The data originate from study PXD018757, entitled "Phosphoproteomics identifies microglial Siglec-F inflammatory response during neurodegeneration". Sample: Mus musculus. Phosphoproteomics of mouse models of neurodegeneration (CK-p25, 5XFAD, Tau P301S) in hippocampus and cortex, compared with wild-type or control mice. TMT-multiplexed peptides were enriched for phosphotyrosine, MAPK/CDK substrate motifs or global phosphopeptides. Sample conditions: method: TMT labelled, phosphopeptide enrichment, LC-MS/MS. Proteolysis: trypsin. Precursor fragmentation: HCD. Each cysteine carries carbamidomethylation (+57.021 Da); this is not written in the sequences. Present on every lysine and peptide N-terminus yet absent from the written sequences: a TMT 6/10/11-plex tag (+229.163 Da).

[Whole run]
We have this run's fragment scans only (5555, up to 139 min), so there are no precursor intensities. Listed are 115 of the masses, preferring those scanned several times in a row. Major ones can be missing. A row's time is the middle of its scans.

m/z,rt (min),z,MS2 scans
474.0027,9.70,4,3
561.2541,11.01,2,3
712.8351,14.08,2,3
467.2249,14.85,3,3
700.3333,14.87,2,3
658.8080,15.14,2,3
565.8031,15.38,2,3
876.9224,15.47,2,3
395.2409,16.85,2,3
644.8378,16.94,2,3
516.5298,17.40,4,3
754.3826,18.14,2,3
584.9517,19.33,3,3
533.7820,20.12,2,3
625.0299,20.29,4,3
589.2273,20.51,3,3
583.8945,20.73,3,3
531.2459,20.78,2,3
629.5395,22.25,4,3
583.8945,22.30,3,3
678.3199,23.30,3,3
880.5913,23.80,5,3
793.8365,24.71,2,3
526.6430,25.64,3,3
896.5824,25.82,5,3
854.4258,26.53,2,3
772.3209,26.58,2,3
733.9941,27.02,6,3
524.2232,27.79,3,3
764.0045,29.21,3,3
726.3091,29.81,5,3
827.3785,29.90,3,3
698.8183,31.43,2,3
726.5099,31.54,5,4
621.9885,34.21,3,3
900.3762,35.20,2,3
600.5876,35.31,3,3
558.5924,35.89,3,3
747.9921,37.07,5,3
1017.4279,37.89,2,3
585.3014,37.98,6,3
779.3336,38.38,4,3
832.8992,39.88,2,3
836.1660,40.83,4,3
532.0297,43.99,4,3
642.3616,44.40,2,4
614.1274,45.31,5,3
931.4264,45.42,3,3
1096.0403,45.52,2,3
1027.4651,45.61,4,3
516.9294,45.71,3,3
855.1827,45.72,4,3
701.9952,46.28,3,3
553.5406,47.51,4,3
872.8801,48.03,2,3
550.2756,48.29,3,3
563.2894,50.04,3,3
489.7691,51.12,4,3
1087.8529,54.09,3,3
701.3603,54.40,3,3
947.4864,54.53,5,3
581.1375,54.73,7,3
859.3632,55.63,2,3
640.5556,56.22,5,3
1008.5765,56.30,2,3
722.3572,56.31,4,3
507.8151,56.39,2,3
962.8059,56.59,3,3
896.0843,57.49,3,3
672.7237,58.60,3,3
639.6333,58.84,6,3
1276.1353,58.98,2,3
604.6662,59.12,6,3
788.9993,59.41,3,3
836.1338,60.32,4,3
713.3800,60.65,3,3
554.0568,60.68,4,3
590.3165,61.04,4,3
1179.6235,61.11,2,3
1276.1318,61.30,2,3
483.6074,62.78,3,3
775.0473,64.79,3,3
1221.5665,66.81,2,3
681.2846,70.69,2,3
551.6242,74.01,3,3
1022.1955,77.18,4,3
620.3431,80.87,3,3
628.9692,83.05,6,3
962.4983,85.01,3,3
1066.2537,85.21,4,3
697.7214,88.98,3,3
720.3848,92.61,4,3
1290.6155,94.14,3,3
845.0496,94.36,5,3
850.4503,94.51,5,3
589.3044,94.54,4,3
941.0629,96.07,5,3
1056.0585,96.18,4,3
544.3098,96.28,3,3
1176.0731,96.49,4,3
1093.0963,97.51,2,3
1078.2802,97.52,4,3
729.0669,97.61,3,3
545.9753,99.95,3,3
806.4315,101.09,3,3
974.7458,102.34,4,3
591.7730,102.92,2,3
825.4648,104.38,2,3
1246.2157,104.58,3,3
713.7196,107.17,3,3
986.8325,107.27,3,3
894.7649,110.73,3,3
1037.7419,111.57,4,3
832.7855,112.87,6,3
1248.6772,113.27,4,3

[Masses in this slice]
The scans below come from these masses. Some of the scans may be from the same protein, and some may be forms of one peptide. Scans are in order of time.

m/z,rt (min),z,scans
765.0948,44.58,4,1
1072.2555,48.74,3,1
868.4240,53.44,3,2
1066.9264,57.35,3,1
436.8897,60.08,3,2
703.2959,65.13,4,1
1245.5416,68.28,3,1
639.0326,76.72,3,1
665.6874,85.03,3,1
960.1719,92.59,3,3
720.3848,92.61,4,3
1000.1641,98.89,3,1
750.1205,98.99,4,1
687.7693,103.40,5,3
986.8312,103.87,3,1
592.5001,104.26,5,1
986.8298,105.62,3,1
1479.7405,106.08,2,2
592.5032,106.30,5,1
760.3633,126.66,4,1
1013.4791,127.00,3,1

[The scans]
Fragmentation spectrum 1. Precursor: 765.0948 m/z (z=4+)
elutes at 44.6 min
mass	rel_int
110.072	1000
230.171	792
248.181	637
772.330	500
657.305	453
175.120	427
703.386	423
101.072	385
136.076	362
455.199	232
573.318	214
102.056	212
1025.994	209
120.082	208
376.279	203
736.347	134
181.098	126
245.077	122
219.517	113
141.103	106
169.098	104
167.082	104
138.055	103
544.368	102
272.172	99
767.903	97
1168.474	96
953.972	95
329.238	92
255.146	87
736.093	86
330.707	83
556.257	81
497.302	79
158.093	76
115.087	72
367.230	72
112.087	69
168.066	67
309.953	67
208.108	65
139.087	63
Labelled peaks:
y1 175.120
y4 556.257
y5 657.305
y6 772.330
y7^2+ 455.199
y10 1168.474
b1 329.238
b4^2+ 497.302
y1-NH3 158.093
b8-H3PO4^2+ 703.386
b9-H3PO4^2+ 767.903
b12-H3PO4^2+ 953.972
b14-H3PO4^2+ 1025.994
int. ED 245.077
imm(Q) 101.072
imm(E) 102.056
imm(H) 110.072
imm(R-NH3) 112.087
imm(F) 120.082
imm(Y) 136.076
intact tag 230.171
Plausible peptides:
1. VCFKVS(ph)EDEQEDSGHDTMSYR | confident, 98%

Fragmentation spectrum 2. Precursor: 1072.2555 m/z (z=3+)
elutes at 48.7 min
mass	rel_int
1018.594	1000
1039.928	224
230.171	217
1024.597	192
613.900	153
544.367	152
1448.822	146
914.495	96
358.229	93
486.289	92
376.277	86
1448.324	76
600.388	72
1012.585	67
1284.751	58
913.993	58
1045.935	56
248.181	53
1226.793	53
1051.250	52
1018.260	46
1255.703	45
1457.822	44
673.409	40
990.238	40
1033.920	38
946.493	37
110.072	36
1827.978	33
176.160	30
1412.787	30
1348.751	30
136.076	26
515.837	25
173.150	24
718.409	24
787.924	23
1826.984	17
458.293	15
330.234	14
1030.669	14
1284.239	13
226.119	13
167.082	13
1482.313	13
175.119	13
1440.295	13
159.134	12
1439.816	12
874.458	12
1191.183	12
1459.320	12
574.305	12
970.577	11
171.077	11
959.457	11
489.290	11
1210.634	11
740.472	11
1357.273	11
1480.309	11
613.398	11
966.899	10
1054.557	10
Labelled peaks:
y1 376.277
y3 544.367
y4 673.409
y5 1030.669
y5^2+ 515.837
y7 1226.793
y7^2+ 613.900
b1 358.229
b2 486.289
b5 874.458
y10-H3PO4^2+ 740.472
a1 330.234
a2 458.293
imm(Y) 136.076
intact tag 230.171
Plausible peptides:
1. QQPYQM(ox)RPSLYALS(ph)PVKEPAK | probable, 90%
2. QQPYQM(ox)RPS(ph)LYALSPVKEPAK | unlikely, 5%
The peaks do not settle the modification site.

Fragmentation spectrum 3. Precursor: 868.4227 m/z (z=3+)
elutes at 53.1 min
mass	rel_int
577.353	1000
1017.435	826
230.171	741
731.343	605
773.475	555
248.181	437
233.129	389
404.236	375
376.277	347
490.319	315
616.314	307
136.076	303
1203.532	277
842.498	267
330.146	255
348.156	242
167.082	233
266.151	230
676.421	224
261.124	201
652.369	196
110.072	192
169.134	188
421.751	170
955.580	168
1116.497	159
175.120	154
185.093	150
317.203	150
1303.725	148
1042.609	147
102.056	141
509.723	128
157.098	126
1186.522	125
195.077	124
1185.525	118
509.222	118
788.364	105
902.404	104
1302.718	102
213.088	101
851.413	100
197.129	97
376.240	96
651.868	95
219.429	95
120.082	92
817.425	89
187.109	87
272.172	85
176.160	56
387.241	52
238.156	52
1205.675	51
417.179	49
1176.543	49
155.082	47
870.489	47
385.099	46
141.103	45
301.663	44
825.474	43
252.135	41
Labelled peaks:
y1 376.277
y2 490.319
y3 577.353
y4 676.421
y5 773.475
y5^2+ 387.241
y13^2+ 851.413
b1 317.203
b2 404.236
b4 616.314
b5 731.343
b6 788.364
b7 902.404
b8 1017.435
b9 1116.497
b10 1203.532
y6-H3PO4 842.498
y6-H3PO4^2+ 421.751
y7-H3PO4 955.580
y8-H3PO4 1042.609
y9-H3PO4 1205.675
y10-H3PO4 1302.718
y10-H3PO4^2+ 651.868
b10-H2O 1185.525
a2 376.240
int. SP-CO 157.098
int. SP-H2O 167.082
int. PV-CO 169.134
int. SP 185.093
int. VS 187.109
int. PV 197.129
int. PD 213.088
int. PY-CO 233.129
int. PY 261.124
int. SPY-H2O 330.146
int. SPY 348.156
imm(Y) 136.076
intact tag 230.171
b10-H2O iso1 1186.522
y10-H3PO4 iso1 1303.725
Plausible peptides:
1. SSPDDGNDVSPYSLS(ph)PVSNK | confident, 99%

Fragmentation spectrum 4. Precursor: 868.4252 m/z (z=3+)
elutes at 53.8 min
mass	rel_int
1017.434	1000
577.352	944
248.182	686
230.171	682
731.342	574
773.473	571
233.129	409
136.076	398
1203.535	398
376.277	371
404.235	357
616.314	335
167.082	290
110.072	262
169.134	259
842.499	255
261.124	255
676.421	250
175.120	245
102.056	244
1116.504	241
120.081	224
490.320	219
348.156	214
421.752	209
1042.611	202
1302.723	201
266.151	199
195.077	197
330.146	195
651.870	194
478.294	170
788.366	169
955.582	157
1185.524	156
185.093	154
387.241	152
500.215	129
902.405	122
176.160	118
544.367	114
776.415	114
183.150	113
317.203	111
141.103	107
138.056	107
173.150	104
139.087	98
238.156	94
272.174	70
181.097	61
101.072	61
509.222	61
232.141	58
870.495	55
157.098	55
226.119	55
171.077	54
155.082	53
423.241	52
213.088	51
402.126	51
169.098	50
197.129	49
Same precursor as scan 3. Shared peaks include scan 3's b9, b10, y1, y2, y3, y4, y5 and y5^2+.
Labelled peaks:
y1 376.277
y2 490.320
y3 577.352
y4 676.421
y5 773.473
y5^2+ 387.241
b1 317.203
b2 404.235
b4 616.314
b5 731.342
b6 788.366
b7 902.405
b8 1017.434
b9 1116.504
b10 1203.535
y6-H3PO4 842.499
y6-H3PO4^2+ 421.752
y7-H3PO4 955.582
y7-H3PO4^2+ 478.294
y8-H3PO4 1042.611
y10-H3PO4 1302.723
y10-H3PO4^2+ 651.870
b10-H2O 1185.524
int. SP-CO 157.098
int. SP-H2O 167.082
int. PV-CO 169.134
int. SP 185.093
int. PV 197.129
int. PD 213.088
int. PY-CO 233.129
int. PY 261.124
int. SPY-H2O 330.146
int. SPY 348.156
int. DDGN 402.126
imm(Y) 136.076
intact tag 230.171
Plausible peptides:
1. SSPDDGNDVSPYSLS(ph)PVSNK | confident, 99%

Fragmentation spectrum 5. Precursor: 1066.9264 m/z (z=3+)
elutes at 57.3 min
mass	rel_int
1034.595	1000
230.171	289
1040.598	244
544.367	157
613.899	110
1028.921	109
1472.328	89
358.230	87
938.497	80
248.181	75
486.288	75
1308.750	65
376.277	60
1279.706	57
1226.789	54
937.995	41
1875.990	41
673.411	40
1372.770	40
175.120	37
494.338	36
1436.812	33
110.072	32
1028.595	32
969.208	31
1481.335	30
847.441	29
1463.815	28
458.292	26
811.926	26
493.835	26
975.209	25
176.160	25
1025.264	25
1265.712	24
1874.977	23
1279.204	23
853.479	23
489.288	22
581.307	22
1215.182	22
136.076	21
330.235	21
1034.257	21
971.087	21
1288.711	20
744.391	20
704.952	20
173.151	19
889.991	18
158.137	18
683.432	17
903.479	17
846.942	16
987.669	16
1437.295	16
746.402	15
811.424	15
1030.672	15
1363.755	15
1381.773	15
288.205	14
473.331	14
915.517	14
Against scan 2, this peptide measures about 15.99 Da lighter. The peaks in common include scan 2's b1, b2, y1, y3, y4, y5, y7 and y7^2+.
Labelled peaks:
y1 376.277
y3 544.367
y4 673.411
y5 1030.672
y7 1226.789
y7^2+ 613.899
b1 358.230
b2 486.288
b4 746.402
b7^2+ 581.307
b11^2+ 811.424
b12^2+ 846.942
b13^2+ 903.479
y9-H3PO4^2+ 704.952
b14-H3PO4 1874.977
b14-H3PO4^2+ 937.995
b18-H3PO4^2+ 1279.204
a1 330.235
a2 458.292
precursor-H3PO4^3+ 1034.257
int. PVKE 683.432
imm(Y) 136.076
intact tag 230.171
b11^2+ iso1 811.926
b12^2+ iso1 847.441
b14-H3PO4^2+ iso1 938.497
b18-H3PO4^2+ iso1 1279.706
b14-H3PO4 iso1 1875.990
Plausible peptides:
1. QQPYQMRPSLYALS(ph)PVKEPAK | confident, 99%

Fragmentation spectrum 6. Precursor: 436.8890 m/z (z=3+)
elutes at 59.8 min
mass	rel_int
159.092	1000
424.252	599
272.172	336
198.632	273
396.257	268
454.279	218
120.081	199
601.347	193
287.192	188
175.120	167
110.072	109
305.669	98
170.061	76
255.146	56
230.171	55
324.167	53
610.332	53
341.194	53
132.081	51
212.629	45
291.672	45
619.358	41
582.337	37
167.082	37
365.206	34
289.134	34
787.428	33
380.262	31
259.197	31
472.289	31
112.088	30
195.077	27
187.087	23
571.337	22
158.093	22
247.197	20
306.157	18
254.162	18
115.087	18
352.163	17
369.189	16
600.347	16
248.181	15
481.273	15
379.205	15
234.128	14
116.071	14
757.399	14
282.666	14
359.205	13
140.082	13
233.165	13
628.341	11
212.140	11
Labelled peaks:
y1 175.120
y2 272.172
b1 287.192
b2 424.252
b2^2+ 212.629
b3 610.332
b3^2+ 305.669
b4 757.399
b4^2+ 379.205
y1-NH3 158.093
y2-H2O 254.162
y2-NH3 255.146
y3-H3PO4 341.194
y4-H3PO4 454.279
y5-H3PO4 601.347
y6-H3PO4 787.428
a1 259.197
a2 396.257
a3 582.337
imm(H) 110.072
imm(R-NH3) 112.088
imm(F) 120.081
imm(W) 159.092
intact tag 230.171
Plausible peptides:
1. GHWFLS(ph)PR | confident, 99%

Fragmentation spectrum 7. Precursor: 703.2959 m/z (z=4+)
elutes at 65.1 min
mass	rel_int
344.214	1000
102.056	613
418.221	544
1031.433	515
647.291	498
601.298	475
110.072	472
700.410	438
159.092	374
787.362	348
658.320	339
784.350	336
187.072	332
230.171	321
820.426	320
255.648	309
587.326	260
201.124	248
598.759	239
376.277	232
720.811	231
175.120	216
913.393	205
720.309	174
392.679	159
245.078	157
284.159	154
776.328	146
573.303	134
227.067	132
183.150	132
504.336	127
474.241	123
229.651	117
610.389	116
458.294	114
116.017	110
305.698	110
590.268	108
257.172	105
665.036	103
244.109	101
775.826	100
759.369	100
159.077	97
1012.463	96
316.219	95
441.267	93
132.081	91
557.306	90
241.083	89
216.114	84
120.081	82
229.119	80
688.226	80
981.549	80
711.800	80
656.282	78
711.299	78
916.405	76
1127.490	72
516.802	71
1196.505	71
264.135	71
Labelled peaks:
y1 175.120
y3 418.221
y5 590.268
y6 647.291
y7 784.350
y7^2+ 392.679
y8 913.393
y9 1012.463
y10 1127.490
b1 344.214
b2 441.267
b3 601.298
b4 658.320
b5 787.362
b6 916.405
b7 1031.433
y11-H3PO4 1196.505
y11-H3PO4^2+ 598.759
y13-H3PO4^2+ 720.309
a1 316.219
a3 573.303
a5 759.369
int. GE-CO 159.077
int. GE 187.072
int. DL-CO 201.124
int. GW-CO 216.114
int. ED-H2O 227.067
int. DL 229.119
int. GW 244.109
int. ED 245.078
int. PCGEED 688.226
imm(E) 102.056
imm(H) 110.072
imm(W) 159.092
intact tag 230.171
y13-H3PO4^2+ iso1 720.811
Plausible peptides:
1. NPCGEEDLEGWS(ph)DVEHGGDGWR | confident, 99%

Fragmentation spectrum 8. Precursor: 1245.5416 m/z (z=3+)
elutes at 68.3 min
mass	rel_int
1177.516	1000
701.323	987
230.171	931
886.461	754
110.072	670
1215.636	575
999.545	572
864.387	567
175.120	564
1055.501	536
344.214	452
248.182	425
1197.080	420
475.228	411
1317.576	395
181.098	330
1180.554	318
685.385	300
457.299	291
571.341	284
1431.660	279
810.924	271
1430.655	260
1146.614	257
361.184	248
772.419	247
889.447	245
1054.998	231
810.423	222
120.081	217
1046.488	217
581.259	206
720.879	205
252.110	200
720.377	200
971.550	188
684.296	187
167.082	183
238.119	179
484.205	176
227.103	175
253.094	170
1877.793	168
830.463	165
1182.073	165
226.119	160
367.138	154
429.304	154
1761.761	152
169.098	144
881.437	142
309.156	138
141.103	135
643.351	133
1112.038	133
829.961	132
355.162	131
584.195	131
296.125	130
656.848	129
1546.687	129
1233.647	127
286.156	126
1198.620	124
Labelled peaks:
y1 175.120
y3 361.184
y3^2+ 181.098
y4 475.228
y4^2+ 238.119
y6 701.323
y7 864.387
y10 1177.516
b1 344.214
b2 457.299
b3 571.341
b4 685.385
b5 772.419
b6 886.461
b7 999.545
b8 1146.614
y6-NH3 684.296
y12-H3PO4 1317.576
y13-H3PO4 1430.655
y16-H3PO4 1761.761
b9-H3PO4 1215.636
b14-H3PO4^2+ 889.447
b17-H3PO4^2+ 1054.998
a2 429.304
a7 971.550
int. PE 227.103
int. NH 252.110
int. HD 253.094
int. NHD 367.138
imm(H) 110.072
imm(F) 120.081
intact tag 230.171
b17-H3PO4^2+ iso1 1055.501
y13-H3PO4 iso1 1431.660
Plausible peptides:
1. NLNNSNLFS(ph)PVNHDSEDLAS(ph)PSEYPENGER | confident, 98%

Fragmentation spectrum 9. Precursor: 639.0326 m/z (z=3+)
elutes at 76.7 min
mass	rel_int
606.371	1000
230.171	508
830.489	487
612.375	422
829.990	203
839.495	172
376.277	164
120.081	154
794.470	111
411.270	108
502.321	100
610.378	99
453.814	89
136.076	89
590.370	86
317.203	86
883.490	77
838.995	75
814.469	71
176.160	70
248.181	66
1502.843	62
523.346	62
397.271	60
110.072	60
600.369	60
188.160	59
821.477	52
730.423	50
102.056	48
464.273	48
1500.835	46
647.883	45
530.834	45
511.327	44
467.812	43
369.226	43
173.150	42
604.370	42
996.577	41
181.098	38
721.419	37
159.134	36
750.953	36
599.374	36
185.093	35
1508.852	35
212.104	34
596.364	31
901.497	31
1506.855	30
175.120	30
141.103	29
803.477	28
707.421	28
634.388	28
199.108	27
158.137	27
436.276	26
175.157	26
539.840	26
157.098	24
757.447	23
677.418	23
Labelled peaks:
y1 376.277
y2 523.346
y3 610.378
y4 757.447
y5 814.469
b1 317.203
b2 464.273
b3^2+ 411.270
b4^2+ 467.812
y6-H3PO4 883.490
y7-H3PO4 996.577
y8-H3PO4^2+ 677.418
y9-H3PO4^2+ 750.953
b5-H3PO4^2+ 502.321
b6-H3PO4^2+ 530.834
b7-H3PO4^2+ 604.370
b8-H3PO4^2+ 647.883
b9-H3PO4^2+ 721.419
a2 436.276
precursor-H3PO4^3+ 606.371
imm(F) 120.081
intact tag 230.171
Plausible peptides:
1. SFKLS(ph)GFSFK | confident, 99%

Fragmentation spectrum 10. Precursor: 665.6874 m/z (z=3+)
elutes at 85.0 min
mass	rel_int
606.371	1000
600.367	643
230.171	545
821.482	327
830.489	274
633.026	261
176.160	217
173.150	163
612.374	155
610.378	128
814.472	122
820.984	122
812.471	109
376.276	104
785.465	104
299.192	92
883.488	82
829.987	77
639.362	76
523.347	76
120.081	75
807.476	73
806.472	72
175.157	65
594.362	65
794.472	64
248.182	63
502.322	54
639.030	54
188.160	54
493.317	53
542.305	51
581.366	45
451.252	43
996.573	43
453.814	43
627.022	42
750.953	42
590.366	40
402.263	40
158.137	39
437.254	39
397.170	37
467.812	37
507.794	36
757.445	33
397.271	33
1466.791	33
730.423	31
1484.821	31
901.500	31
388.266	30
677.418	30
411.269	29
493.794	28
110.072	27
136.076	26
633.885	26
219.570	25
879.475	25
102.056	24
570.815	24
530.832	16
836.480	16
Compared with scan 9, the neutral mass is about 79.96 Da heavier. The peaks in common include scan 9's y1, y2, y3, y4 and y5. Shifted by that mass, divided by the ion's charge: scan 9's b1 to 397.170, b3^2+ to 451.252, b4^2+ to 507.794.
Labelled peaks:
y1 376.276
y2 523.347
y3 610.378
y4 757.445
y5 814.472
b1 397.170
b3 901.500
b3^2+ 451.252
b4^2+ 507.794
y8-H3PO4^2+ 677.418
y9-H3PO4^2+ 750.953
b3-H2O 883.488
b3-H3PO4^2+ 402.263
b4-H2O 996.573
b5-H3PO4^2+ 542.305
b6-H3PO4^2+ 570.815
precursor-H3PO4^3+ 633.026
imm(F) 120.081
intact tag 230.171
Plausible peptides:
1. S(ph)FKLS(ph)GFSFK | confident, 99%

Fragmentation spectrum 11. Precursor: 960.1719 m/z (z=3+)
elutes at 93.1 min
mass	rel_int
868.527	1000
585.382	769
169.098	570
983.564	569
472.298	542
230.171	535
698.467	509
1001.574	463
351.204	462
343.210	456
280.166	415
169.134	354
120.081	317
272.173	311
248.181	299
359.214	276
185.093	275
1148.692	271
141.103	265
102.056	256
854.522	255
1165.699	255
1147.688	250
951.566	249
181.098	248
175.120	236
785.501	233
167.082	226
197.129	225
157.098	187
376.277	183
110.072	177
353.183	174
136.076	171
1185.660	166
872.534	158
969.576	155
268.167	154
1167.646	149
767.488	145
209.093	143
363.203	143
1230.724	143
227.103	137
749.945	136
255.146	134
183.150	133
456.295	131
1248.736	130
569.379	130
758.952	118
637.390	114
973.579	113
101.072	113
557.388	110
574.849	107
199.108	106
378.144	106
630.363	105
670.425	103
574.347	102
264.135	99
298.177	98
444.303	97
Labelled peaks:
y1 175.120
y2 272.173
y3 343.210
y4 456.295
y5 569.379
y6 670.425
y8 868.527
b1 359.214
b2 472.298
b3 585.382
b4 698.467
b5 785.501
b6 872.534
b7 1001.574
b9 1185.660
y2-NH3 255.146
y9-H3PO4 951.566
y11-H3PO4 1147.688
y11-H3PO4^2+ 574.347
b5-H2O 767.488
b6-H2O 854.522
b7-H2O 983.564
b9-H2O 1167.646
a2 444.303
a3 557.388
a7 973.579
int. PA-CO 141.103
int. PS-CO 157.098
int. PS-H2O 167.082
int. PA 169.098
int. PV-CO 169.134
int. PT-H2O 181.098
int. PS 185.093
int. PV 197.129
int. PT 199.108
int. EP-H2O 209.093
int. EP 227.103
int. PAV 268.167
int. PSPA 353.183
int. VT(ph)P 378.144
imm(E) 102.056
intact tag 230.171
y11-H3PO4^2+ iso1 574.849
y11-H3PO4 iso1 1148.692
Plausible peptides:
1. ELILSSEPSPAVT(ph)PVT(ph)PTTLIAPR | possible, 40%
2. ELILSSEPS(ph)PAVT(ph)PVTPTTLIAPR | unlikely, 35%
3. ELILSSEPS(ph)PAVTPVT(ph)PTTLIAPR | unlikely, 20%
The peaks do not settle the modification site.

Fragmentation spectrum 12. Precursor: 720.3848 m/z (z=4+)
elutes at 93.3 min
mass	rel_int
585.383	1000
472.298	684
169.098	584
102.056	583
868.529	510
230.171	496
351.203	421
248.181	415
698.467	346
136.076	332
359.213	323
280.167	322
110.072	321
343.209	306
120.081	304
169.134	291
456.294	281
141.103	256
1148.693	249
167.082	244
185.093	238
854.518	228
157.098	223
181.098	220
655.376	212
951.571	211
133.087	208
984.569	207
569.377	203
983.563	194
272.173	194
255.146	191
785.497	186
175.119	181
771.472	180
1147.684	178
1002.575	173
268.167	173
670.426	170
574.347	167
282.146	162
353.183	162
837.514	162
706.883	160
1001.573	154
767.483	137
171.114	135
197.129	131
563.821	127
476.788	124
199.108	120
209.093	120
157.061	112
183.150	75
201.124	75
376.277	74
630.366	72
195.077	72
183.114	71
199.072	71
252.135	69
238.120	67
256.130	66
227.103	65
Labelled peaks:
y1 175.119
y2 272.173
y3 343.209
y4 456.294
y5 569.377
y6 670.426
y7 771.472
y8 868.529
b1 359.213
b2 472.298
b3 585.383
b4 698.467
b5 785.497
b7 1001.573
y2-NH3 255.146
y9-H3PO4 951.571
y11-H3PO4 1147.684
y11-H3PO4^2+ 574.347
b5-H2O 767.483
b6-H2O 854.518
b7-H2O 983.563
int. PA-CO 141.103
int. PA 169.098
int. PV-CO 169.134
int. AV 171.114
int. TP-H2O 181.098
int. LS-H2O 183.114
int. PV 197.129
int. TP 199.108
int. LS 201.124
int. EP-H2O 209.093
int. EP 227.103
int. PAV 268.167
imm(E) 102.056
intact tag 230.171
b7-H2O iso1 984.569
b7 iso1 1002.575
y11-H3PO4 iso1 1148.693
Plausible peptides:
1. ELILSSEPS(ph)PAVTPVT(ph)PTTLIAPR | possible, 50%
2. ELILSSEPSPAVT(ph)PVT(ph)PTTLIAPR | possible, 45%
The peaks do not settle the modification site.

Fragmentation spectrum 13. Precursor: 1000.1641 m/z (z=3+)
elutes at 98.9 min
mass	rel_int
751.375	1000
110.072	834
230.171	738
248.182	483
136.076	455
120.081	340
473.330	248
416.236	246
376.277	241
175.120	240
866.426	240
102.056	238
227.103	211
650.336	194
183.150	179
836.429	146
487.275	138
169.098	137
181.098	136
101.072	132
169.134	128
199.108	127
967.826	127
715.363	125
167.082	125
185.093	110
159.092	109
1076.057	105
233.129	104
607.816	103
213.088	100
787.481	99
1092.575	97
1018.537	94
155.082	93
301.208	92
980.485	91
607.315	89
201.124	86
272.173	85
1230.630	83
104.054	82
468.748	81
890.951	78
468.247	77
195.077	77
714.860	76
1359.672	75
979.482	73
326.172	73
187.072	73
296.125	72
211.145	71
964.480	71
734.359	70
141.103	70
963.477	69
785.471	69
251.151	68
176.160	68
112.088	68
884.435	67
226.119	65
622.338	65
Labelled peaks:
y1 175.120
y7 751.375
y9 979.482
y10 1092.575
b1 301.208
b2 416.236
b3 487.275
b4 650.336
b6-H3PO4 866.426
b7-H3PO4 963.477
b9-H3PO4^2+ 607.315
b11-H3PO4^2+ 714.860
a4 622.338
int. PS-H2O 167.082
int. PI-CO 183.150
int. PS 185.093
int. DA 187.072
int. PI 211.145
int. DP 213.088
int. IH 251.151
int. LDP 326.172
imm(Q) 101.072
imm(E) 102.056
imm(H) 110.072
imm(R-NH3) 112.088
imm(F) 120.081
imm(Y) 136.076
intact tag 230.171
b9-H3PO4^2+ iso1 607.816
b11-H3PO4^2+ iso1 715.363
b7-H3PO4 iso1 964.480
y9 iso1 980.485
Plausible peptides:
1. ADAYFS(ph)PIHSQLEHLLDPSSFTGR at M+1 | likely, 70%
2. ADAYFSPIHS(ph)QLEHLLDPSSFTGR at M+1 | unlikely, 25%
The peaks do not settle the modification site.

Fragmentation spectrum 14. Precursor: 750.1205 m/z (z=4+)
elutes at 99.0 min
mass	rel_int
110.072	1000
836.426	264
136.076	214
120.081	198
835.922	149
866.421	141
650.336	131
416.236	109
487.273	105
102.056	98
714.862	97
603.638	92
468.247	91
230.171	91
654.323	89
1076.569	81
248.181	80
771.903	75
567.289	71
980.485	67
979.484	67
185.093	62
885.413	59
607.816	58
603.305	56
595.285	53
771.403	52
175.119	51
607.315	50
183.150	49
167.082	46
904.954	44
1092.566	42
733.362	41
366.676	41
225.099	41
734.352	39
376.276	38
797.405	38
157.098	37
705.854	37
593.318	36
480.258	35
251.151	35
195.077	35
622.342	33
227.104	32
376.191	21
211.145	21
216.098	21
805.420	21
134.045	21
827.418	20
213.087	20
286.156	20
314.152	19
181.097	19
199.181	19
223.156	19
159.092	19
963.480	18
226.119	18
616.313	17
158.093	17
Labelled peaks:
y1 175.119
y4 480.258
y5 567.289
y6 654.323
y7^2+ 376.191
y9 979.484
y10 1092.566
y19^3+ 734.352
b2 416.236
b3 487.273
b4 650.336
b5 797.405
y1-NH3 158.093
y7-H2O 733.362
b6-H3PO4 866.421
b7-H3PO4 963.480
b8-H3PO4 1076.569
b9-H3PO4^2+ 607.315
b11-H3PO4^2+ 714.862
b12-H3PO4^2+ 771.403
b13-H3PO4^2+ 835.922
a4 622.342
int. PS-CO 157.098
int. PS-H2O 167.082
int. PI-CO 183.150
int. PS 185.093
int. PI 211.145
int. DP 213.087
int. SQ 216.098
int. IH-CO 223.156
int. HS 225.099
int. IH 251.151
imm(E) 102.056
imm(H) 110.072
imm(F) 120.081
imm(Y) 136.076
intact tag 230.171
b9-H3PO4^2+ iso1 607.816
b12-H3PO4^2+ iso1 771.903
b13-H3PO4^2+ iso1 836.426
y9 iso1 980.485
Plausible peptides:
1. ADAYFS(ph)PIHSQLEHLLDPSSFTGR | confident, 99%

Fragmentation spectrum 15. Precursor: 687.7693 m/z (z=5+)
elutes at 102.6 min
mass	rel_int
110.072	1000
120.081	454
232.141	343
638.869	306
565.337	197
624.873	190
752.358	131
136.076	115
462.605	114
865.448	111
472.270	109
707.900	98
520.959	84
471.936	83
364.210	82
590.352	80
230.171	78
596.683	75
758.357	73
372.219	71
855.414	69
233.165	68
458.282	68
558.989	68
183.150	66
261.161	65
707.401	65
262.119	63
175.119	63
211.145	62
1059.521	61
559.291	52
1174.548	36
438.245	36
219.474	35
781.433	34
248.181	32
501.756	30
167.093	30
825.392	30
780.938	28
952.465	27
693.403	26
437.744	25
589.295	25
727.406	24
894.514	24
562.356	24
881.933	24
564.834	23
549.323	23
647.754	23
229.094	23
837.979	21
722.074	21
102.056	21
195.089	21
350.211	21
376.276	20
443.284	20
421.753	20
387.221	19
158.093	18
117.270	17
Labelled peaks:
y1 175.119
y2 232.141
y5 589.295
y6 752.358
y7 865.448
y8^2+ 501.756
y9 1059.521
y10 1174.548
b3 559.291
b6^2+ 565.337
b7^2+ 638.869
b8^2+ 707.401
b8^3+ 471.936
b9^2+ 780.938
b9^3+ 520.959
y1-NH3 158.093
int. GH-CO 167.093
int. GH 195.089
int. NN 229.094
int. FI-CO 233.165
int. FI 261.161
int. NF 262.119
imm(E) 102.056
imm(H) 110.072
imm(F) 120.081
imm(Y) 136.076
intact tag 230.171
b8^3+ iso1 472.270
b8^2+ iso1 707.900
b9^2+ iso1 781.433
Plausible peptides:
1. VDDKVNFHFILFNNVDGHLYELDGR | confident, 99%

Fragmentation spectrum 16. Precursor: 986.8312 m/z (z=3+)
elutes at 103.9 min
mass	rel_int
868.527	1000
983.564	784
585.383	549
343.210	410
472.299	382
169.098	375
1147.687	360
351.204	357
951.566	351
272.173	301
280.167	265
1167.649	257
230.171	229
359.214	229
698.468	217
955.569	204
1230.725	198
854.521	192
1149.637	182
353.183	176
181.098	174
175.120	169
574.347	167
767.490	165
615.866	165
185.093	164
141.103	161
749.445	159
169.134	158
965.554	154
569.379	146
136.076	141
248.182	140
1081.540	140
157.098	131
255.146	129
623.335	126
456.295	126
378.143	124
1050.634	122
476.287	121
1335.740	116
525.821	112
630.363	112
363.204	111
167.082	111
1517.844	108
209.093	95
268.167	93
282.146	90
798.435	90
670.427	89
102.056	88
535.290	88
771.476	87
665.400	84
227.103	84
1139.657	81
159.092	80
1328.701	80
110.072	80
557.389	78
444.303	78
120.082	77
Labelled peaks:
y1 175.120
y2 272.173
y3 343.210
y4 456.295
y5 569.379
y6 670.427
y7 771.476
y8 868.527
y11^2+ 623.335
b1 359.214
b2 472.299
b3 585.383
b4 698.468
b7 1081.540
y2-NH3 255.146
y9-H3PO4 951.566
y9-H3PO4^2+ 476.287
y10-H3PO4 1050.634
y10-H3PO4^2+ 525.821
y11-H3PO4 1147.687
y11-H3PO4^2+ 574.347
y12-H3PO4 1328.701
y15-H3PO4^2+ 798.435
b5-H3PO4 767.490
b6-H3PO4 854.521
b7-H3PO4 983.564
b9-H3PO4 1167.649
b11-H3PO4 1335.740
a2 444.303
a3 557.389
int. PA-CO 141.103
int. PS-CO 157.098
int. PS-H2O 167.082
int. PA 169.098
int. PS 185.093
int. EP-H2O 209.093
int. EP 227.103
int. PAV 268.167
int. PSP 282.146
int. PSPA 353.183
int. VT(ph)P 378.143
imm(E) 102.056
intact tag 230.171
Plausible peptides:
1. ELILS(ph)SEPSPAVT(ph)PVT(ph)PTTLIAPR | likely, 75%
2. ELILSS(ph)EPSPAVT(ph)PVT(ph)PTTLIAPR | unlikely, 25%
The peaks do not settle the modification site.

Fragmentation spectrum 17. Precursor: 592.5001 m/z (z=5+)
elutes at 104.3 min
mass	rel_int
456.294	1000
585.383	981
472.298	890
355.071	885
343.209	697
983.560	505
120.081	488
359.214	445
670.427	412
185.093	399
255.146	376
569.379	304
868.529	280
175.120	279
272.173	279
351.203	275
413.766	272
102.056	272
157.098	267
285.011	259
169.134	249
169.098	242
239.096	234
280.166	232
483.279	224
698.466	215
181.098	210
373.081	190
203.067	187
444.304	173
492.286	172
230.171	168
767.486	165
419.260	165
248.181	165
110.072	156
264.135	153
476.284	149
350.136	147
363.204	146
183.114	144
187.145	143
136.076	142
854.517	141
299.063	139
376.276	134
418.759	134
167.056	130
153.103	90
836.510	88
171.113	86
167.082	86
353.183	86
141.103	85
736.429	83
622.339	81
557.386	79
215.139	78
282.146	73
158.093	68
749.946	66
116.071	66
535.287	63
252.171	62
Labelled peaks:
y1 175.120
y2 272.173
y3 343.209
y4 456.294
y5 569.379
y6 670.427
y8 868.529
b1 359.214
b2 472.298
b3 585.383
b4 698.466
y1-NH3 158.093
y2-NH3 255.146
y9-H3PO4^2+ 476.284
b5-H3PO4 767.486
b6-H3PO4 854.517
b7-H3PO4 983.560
a2 444.304
a3 557.386
int. PA-CO 141.103
int. PS-CO 157.098
int. PS-H2O 167.082
int. PA 169.098
int. AV 171.113
int. PS 185.093
int. TL-CO 187.145
int. TL 215.139
int. PSP-H2O 264.135
int. PSP 282.146
int. PSPA 353.183
imm(E) 102.056
intact tag 230.171
Plausible peptides:
1. ELILS(ph)SEPSPAVT(ph)PVT(ph)PTTLIAPR | unlikely, 30%
2. ELILS(ph)SEPS(ph)PAVTPVT(ph)PTTLIAPR | unlikely, 20%
3. ELILSS(ph)EPSPAVT(ph)PVT(ph)PTTLIAPR | unlikely, 15%
4. ELILSS(ph)EPS(ph)PAVTPVT(ph)PTTLIAPR | unlikely, 10%
The peaks do not settle the modification site.

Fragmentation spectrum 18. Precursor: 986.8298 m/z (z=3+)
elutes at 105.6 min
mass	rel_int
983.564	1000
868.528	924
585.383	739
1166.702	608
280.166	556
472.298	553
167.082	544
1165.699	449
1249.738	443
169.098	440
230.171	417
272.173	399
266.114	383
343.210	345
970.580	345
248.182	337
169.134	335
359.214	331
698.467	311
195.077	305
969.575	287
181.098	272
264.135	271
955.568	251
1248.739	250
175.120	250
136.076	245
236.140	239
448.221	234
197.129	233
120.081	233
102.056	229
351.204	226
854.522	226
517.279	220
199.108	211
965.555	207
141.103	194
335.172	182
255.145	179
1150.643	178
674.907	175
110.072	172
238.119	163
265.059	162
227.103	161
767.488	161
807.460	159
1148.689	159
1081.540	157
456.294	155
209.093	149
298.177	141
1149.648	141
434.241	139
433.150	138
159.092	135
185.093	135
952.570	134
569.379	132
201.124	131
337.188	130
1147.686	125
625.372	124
Labelled peaks:
y1 175.120
y2 272.173
y3 343.210
y4 456.294
y5 569.379
y8 868.528
y9 969.575
y11 1165.699
b1 359.214
b2 472.298
b3 585.383
b4 698.467
b7 1081.540
y2-NH3 255.145
y11-H2O 1147.686
y12-H3PO4 1248.739
b5-H3PO4 767.488
b6-H3PO4 854.522
b7-H3PO4 983.564
int. PVT-H2O 280.166
int. PVT 298.177
int. PS(ph)PA 433.150
imm(E) 102.056
intact tag 230.171
y9 iso1 970.580
y11-H2O iso1 1148.689
y11 iso1 1166.702
Plausible peptides:
1. ELILS(ph)SEPS(ph)PAVT(ph)PVTPTTLIAPR | likely, 75%
2. ELILSS(ph)EPS(ph)PAVT(ph)PVTPTTLIAPR | unlikely, 20%
The peaks do not settle the modification site.

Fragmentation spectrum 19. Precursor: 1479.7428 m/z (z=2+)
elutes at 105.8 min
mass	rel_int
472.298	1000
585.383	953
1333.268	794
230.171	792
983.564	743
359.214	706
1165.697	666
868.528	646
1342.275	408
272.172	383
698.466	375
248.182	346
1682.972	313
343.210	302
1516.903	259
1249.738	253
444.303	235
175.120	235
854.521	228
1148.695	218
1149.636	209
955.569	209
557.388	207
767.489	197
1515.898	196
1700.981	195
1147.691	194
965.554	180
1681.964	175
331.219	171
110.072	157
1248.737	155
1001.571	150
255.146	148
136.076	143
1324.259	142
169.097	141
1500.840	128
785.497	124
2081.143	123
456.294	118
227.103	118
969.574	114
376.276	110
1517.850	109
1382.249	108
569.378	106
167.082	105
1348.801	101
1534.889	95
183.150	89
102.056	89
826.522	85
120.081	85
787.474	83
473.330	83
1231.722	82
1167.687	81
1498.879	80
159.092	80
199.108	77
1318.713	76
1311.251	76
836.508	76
Labelled peaks:
y1 175.120
y2 272.172
y3 343.210
y4 456.294
y5 569.378
y8 868.528
y9 969.574
y11 1165.697
b1 359.214
b2 472.298
b3 585.383
b4 698.466
b5 785.497
y2-NH3 255.146
y11-H2O 1147.691
y12-H3PO4 1248.737
y15-H3PO4 1515.898
b5-H2O 767.489
b6-H3PO4 854.521
b7-H3PO4 983.564
a1 331.219
a2 444.303
a3 557.388
int. PA 169.097
int. TP 199.108
int. EP 227.103
imm(E) 102.056
intact tag 230.171
y11-H2O iso1 1148.695
y15-H3PO4 iso1 1516.903
Plausible peptides:
1. ELILSS(ph)EPS(ph)PAVT(ph)PVTPTTLIAPR | likely, 75%

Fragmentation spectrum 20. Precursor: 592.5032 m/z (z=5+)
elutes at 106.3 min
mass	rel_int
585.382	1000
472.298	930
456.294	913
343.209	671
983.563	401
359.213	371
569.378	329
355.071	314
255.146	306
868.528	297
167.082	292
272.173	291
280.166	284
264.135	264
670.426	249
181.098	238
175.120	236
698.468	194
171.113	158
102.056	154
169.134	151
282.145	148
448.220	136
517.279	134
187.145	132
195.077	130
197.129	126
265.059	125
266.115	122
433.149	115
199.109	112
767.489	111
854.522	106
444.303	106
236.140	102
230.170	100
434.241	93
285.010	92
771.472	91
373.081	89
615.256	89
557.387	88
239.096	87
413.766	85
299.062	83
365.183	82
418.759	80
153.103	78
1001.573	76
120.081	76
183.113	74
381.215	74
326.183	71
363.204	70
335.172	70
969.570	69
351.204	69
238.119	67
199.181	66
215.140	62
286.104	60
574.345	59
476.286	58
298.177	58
Labelled peaks:
y1 175.120
y2 272.173
y3 343.209
y4 456.294
y5 569.378
y6 670.426
y7 771.472
y8 868.528
b1 359.213
b2 472.298
b3 585.382
b4 698.468
b7 1001.573
y2-NH3 255.146
y3-NH3 326.183
y9-H3PO4^2+ 476.286
y11-H3PO4^2+ 574.345
b5-H2O 767.489
b6-H2O 854.522
b7-H2O 983.563
a2 444.303
a3 557.387
int. PV-CO 169.134
int. AV 171.113
int. PT-H2O 181.098
int. TL-CO 187.145
int. PV 197.129
int. PT 199.109
int. TL 215.140
int. PS(ph) 265.059
int. PS(ph)PA 433.149
imm(E) 102.056
intact tag 230.170
Plausible peptides:
1. ELILSSEPS(ph)PAVT(ph)PVT(ph)PTTLIAPR | likely, 70%
2. ELILS(ph)SEPSPAVT(ph)PVT(ph)PTTLIAPR | unlikely, 5%
The peaks do not settle the modification site.

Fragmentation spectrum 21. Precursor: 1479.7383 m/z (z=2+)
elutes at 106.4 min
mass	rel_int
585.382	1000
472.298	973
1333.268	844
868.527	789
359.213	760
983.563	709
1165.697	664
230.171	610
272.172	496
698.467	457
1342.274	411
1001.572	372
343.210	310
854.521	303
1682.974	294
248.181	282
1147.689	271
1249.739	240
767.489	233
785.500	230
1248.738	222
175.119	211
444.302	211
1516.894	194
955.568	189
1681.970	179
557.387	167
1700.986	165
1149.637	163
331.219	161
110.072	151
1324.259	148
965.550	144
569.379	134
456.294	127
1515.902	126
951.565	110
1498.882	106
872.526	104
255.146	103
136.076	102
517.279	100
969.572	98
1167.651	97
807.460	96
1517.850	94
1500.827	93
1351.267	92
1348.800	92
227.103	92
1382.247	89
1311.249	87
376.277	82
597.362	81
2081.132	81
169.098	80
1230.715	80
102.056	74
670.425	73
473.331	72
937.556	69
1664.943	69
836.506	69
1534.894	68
Labelled peaks: no ion series assigned
Plausible peptides: none found

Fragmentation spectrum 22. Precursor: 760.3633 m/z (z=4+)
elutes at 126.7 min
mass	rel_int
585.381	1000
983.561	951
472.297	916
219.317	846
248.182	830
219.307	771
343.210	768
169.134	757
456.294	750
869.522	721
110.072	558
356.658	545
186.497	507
Labelled peaks: no ion series assigned
Plausible peptides: no peptide assigned

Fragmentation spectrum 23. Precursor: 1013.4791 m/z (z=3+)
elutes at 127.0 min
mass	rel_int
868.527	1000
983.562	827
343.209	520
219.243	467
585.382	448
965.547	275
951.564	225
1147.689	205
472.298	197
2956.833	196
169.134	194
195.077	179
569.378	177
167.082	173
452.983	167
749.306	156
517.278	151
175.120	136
Labelled peaks:
y1 175.120
y3 343.209
y5 569.378
y8 868.527
b2 472.298
b3 585.382
y9-H3PO4 951.564
y11-H3PO4 1147.689
b7-H3PO4 983.562
Plausible peptides:
1. ELILS(ph)SEPS(ph)PAVT(ph)PVT(ph)PTTLIAPR | possible, 55%
2. ELILSS(ph)EPS(ph)PAVT(ph)PVT(ph)PTTLIAPR | unlikely, 35%
The peaks do not settle the modification site.

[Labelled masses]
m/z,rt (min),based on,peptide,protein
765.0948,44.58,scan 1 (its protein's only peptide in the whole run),VCFKVS(ph)EDEQEDSGHDTMSYR,Prex1 (rests on one peptide)
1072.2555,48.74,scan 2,QQPYQM(ox)RPSLYALS(ph)PVKEPAK (site uncertain),Synpo
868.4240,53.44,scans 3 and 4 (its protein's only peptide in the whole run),SSPDDGNDVSPYSLS(ph)PVSNK,Fzr1 (rests on one peptide)
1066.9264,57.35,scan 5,QQPYQMRPSLYALS(ph)PVKEPAK,Synpo
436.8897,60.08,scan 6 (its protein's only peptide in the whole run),GHWFLS(ph)PR,Phyhip (or a close relative) (rests on one peptide)
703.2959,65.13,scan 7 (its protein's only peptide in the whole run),NPCGEEDLEGWS(ph)DVEHGGDGWR,Fbxo2 (rests on one peptide)
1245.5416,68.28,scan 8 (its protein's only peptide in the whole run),NLNNSNLFS(ph)PVNHDSEDLAS(ph)PSEYPENGER,Nup98 (rests on one peptide)
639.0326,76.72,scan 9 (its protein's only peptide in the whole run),SFKLS(ph)GFSFK,Marcks (rests on one peptide)
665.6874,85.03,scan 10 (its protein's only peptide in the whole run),S(ph)FKLS(ph)GFSFK,Marcks (rests on one peptide)
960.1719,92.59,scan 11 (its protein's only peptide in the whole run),ELILSSEPSPAVT(ph)PVT(ph)PTTLIAPR (site uncertain),Snx2 (rests on one peptide)
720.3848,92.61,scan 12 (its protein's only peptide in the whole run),ELILSSEPS(ph)PAVTPVT(ph)PTTLIAPR (site uncertain),Snx2 (rests on one peptide)
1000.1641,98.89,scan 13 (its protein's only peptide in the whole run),ADAYFS(ph)PIHSQLEHLLDPSSFTGR at M+1 (site uncertain),Adsl (rests on one peptide)
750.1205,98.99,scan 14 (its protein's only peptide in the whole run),ADAYFS(ph)PIHSQLEHLLDPSSFTGR,Adsl (rests on one peptide)
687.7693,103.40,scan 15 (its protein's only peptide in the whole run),VDDKVNFHFILFNNVDGHLYELDGR,Uchl1 (rests on one peptide)
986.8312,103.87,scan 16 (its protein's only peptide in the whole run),ELILS(ph)SEPSPAVT(ph)PVT(ph)PTTLIAPR (site uncertain),Snx2 (rests on one peptide)
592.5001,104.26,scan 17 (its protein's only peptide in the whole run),ELILS(ph)SEPSPAVT(ph)PVT(ph)PTTLIAPR (only a guess),"Snx2, if the peptide is right (rests on one peptide)"
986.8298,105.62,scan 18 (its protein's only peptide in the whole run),ELILS(ph)SEPS(ph)PAVT(ph)PVTPTTLIAPR (site uncertain),Snx2 (rests on one peptide)
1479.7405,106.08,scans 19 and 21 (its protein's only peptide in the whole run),ELILSS(ph)EPS(ph)PAVT(ph)PVTPTTLIAPR (uncertain),"Snx2, if the peptide is right (rests on one peptide)"
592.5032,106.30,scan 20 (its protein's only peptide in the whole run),ELILSSEPS(ph)PAVT(ph)PVT(ph)PTTLIAPR (uncertain),"Snx2, if the peptide is right (rests on one peptide)"
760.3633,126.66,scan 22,unlabelled,-
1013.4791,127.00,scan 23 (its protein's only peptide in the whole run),ELILS(ph)SEPS(ph)PAVT(ph)PVT(ph)PTTLIAPR (site uncertain),Snx2 (rests on one peptide)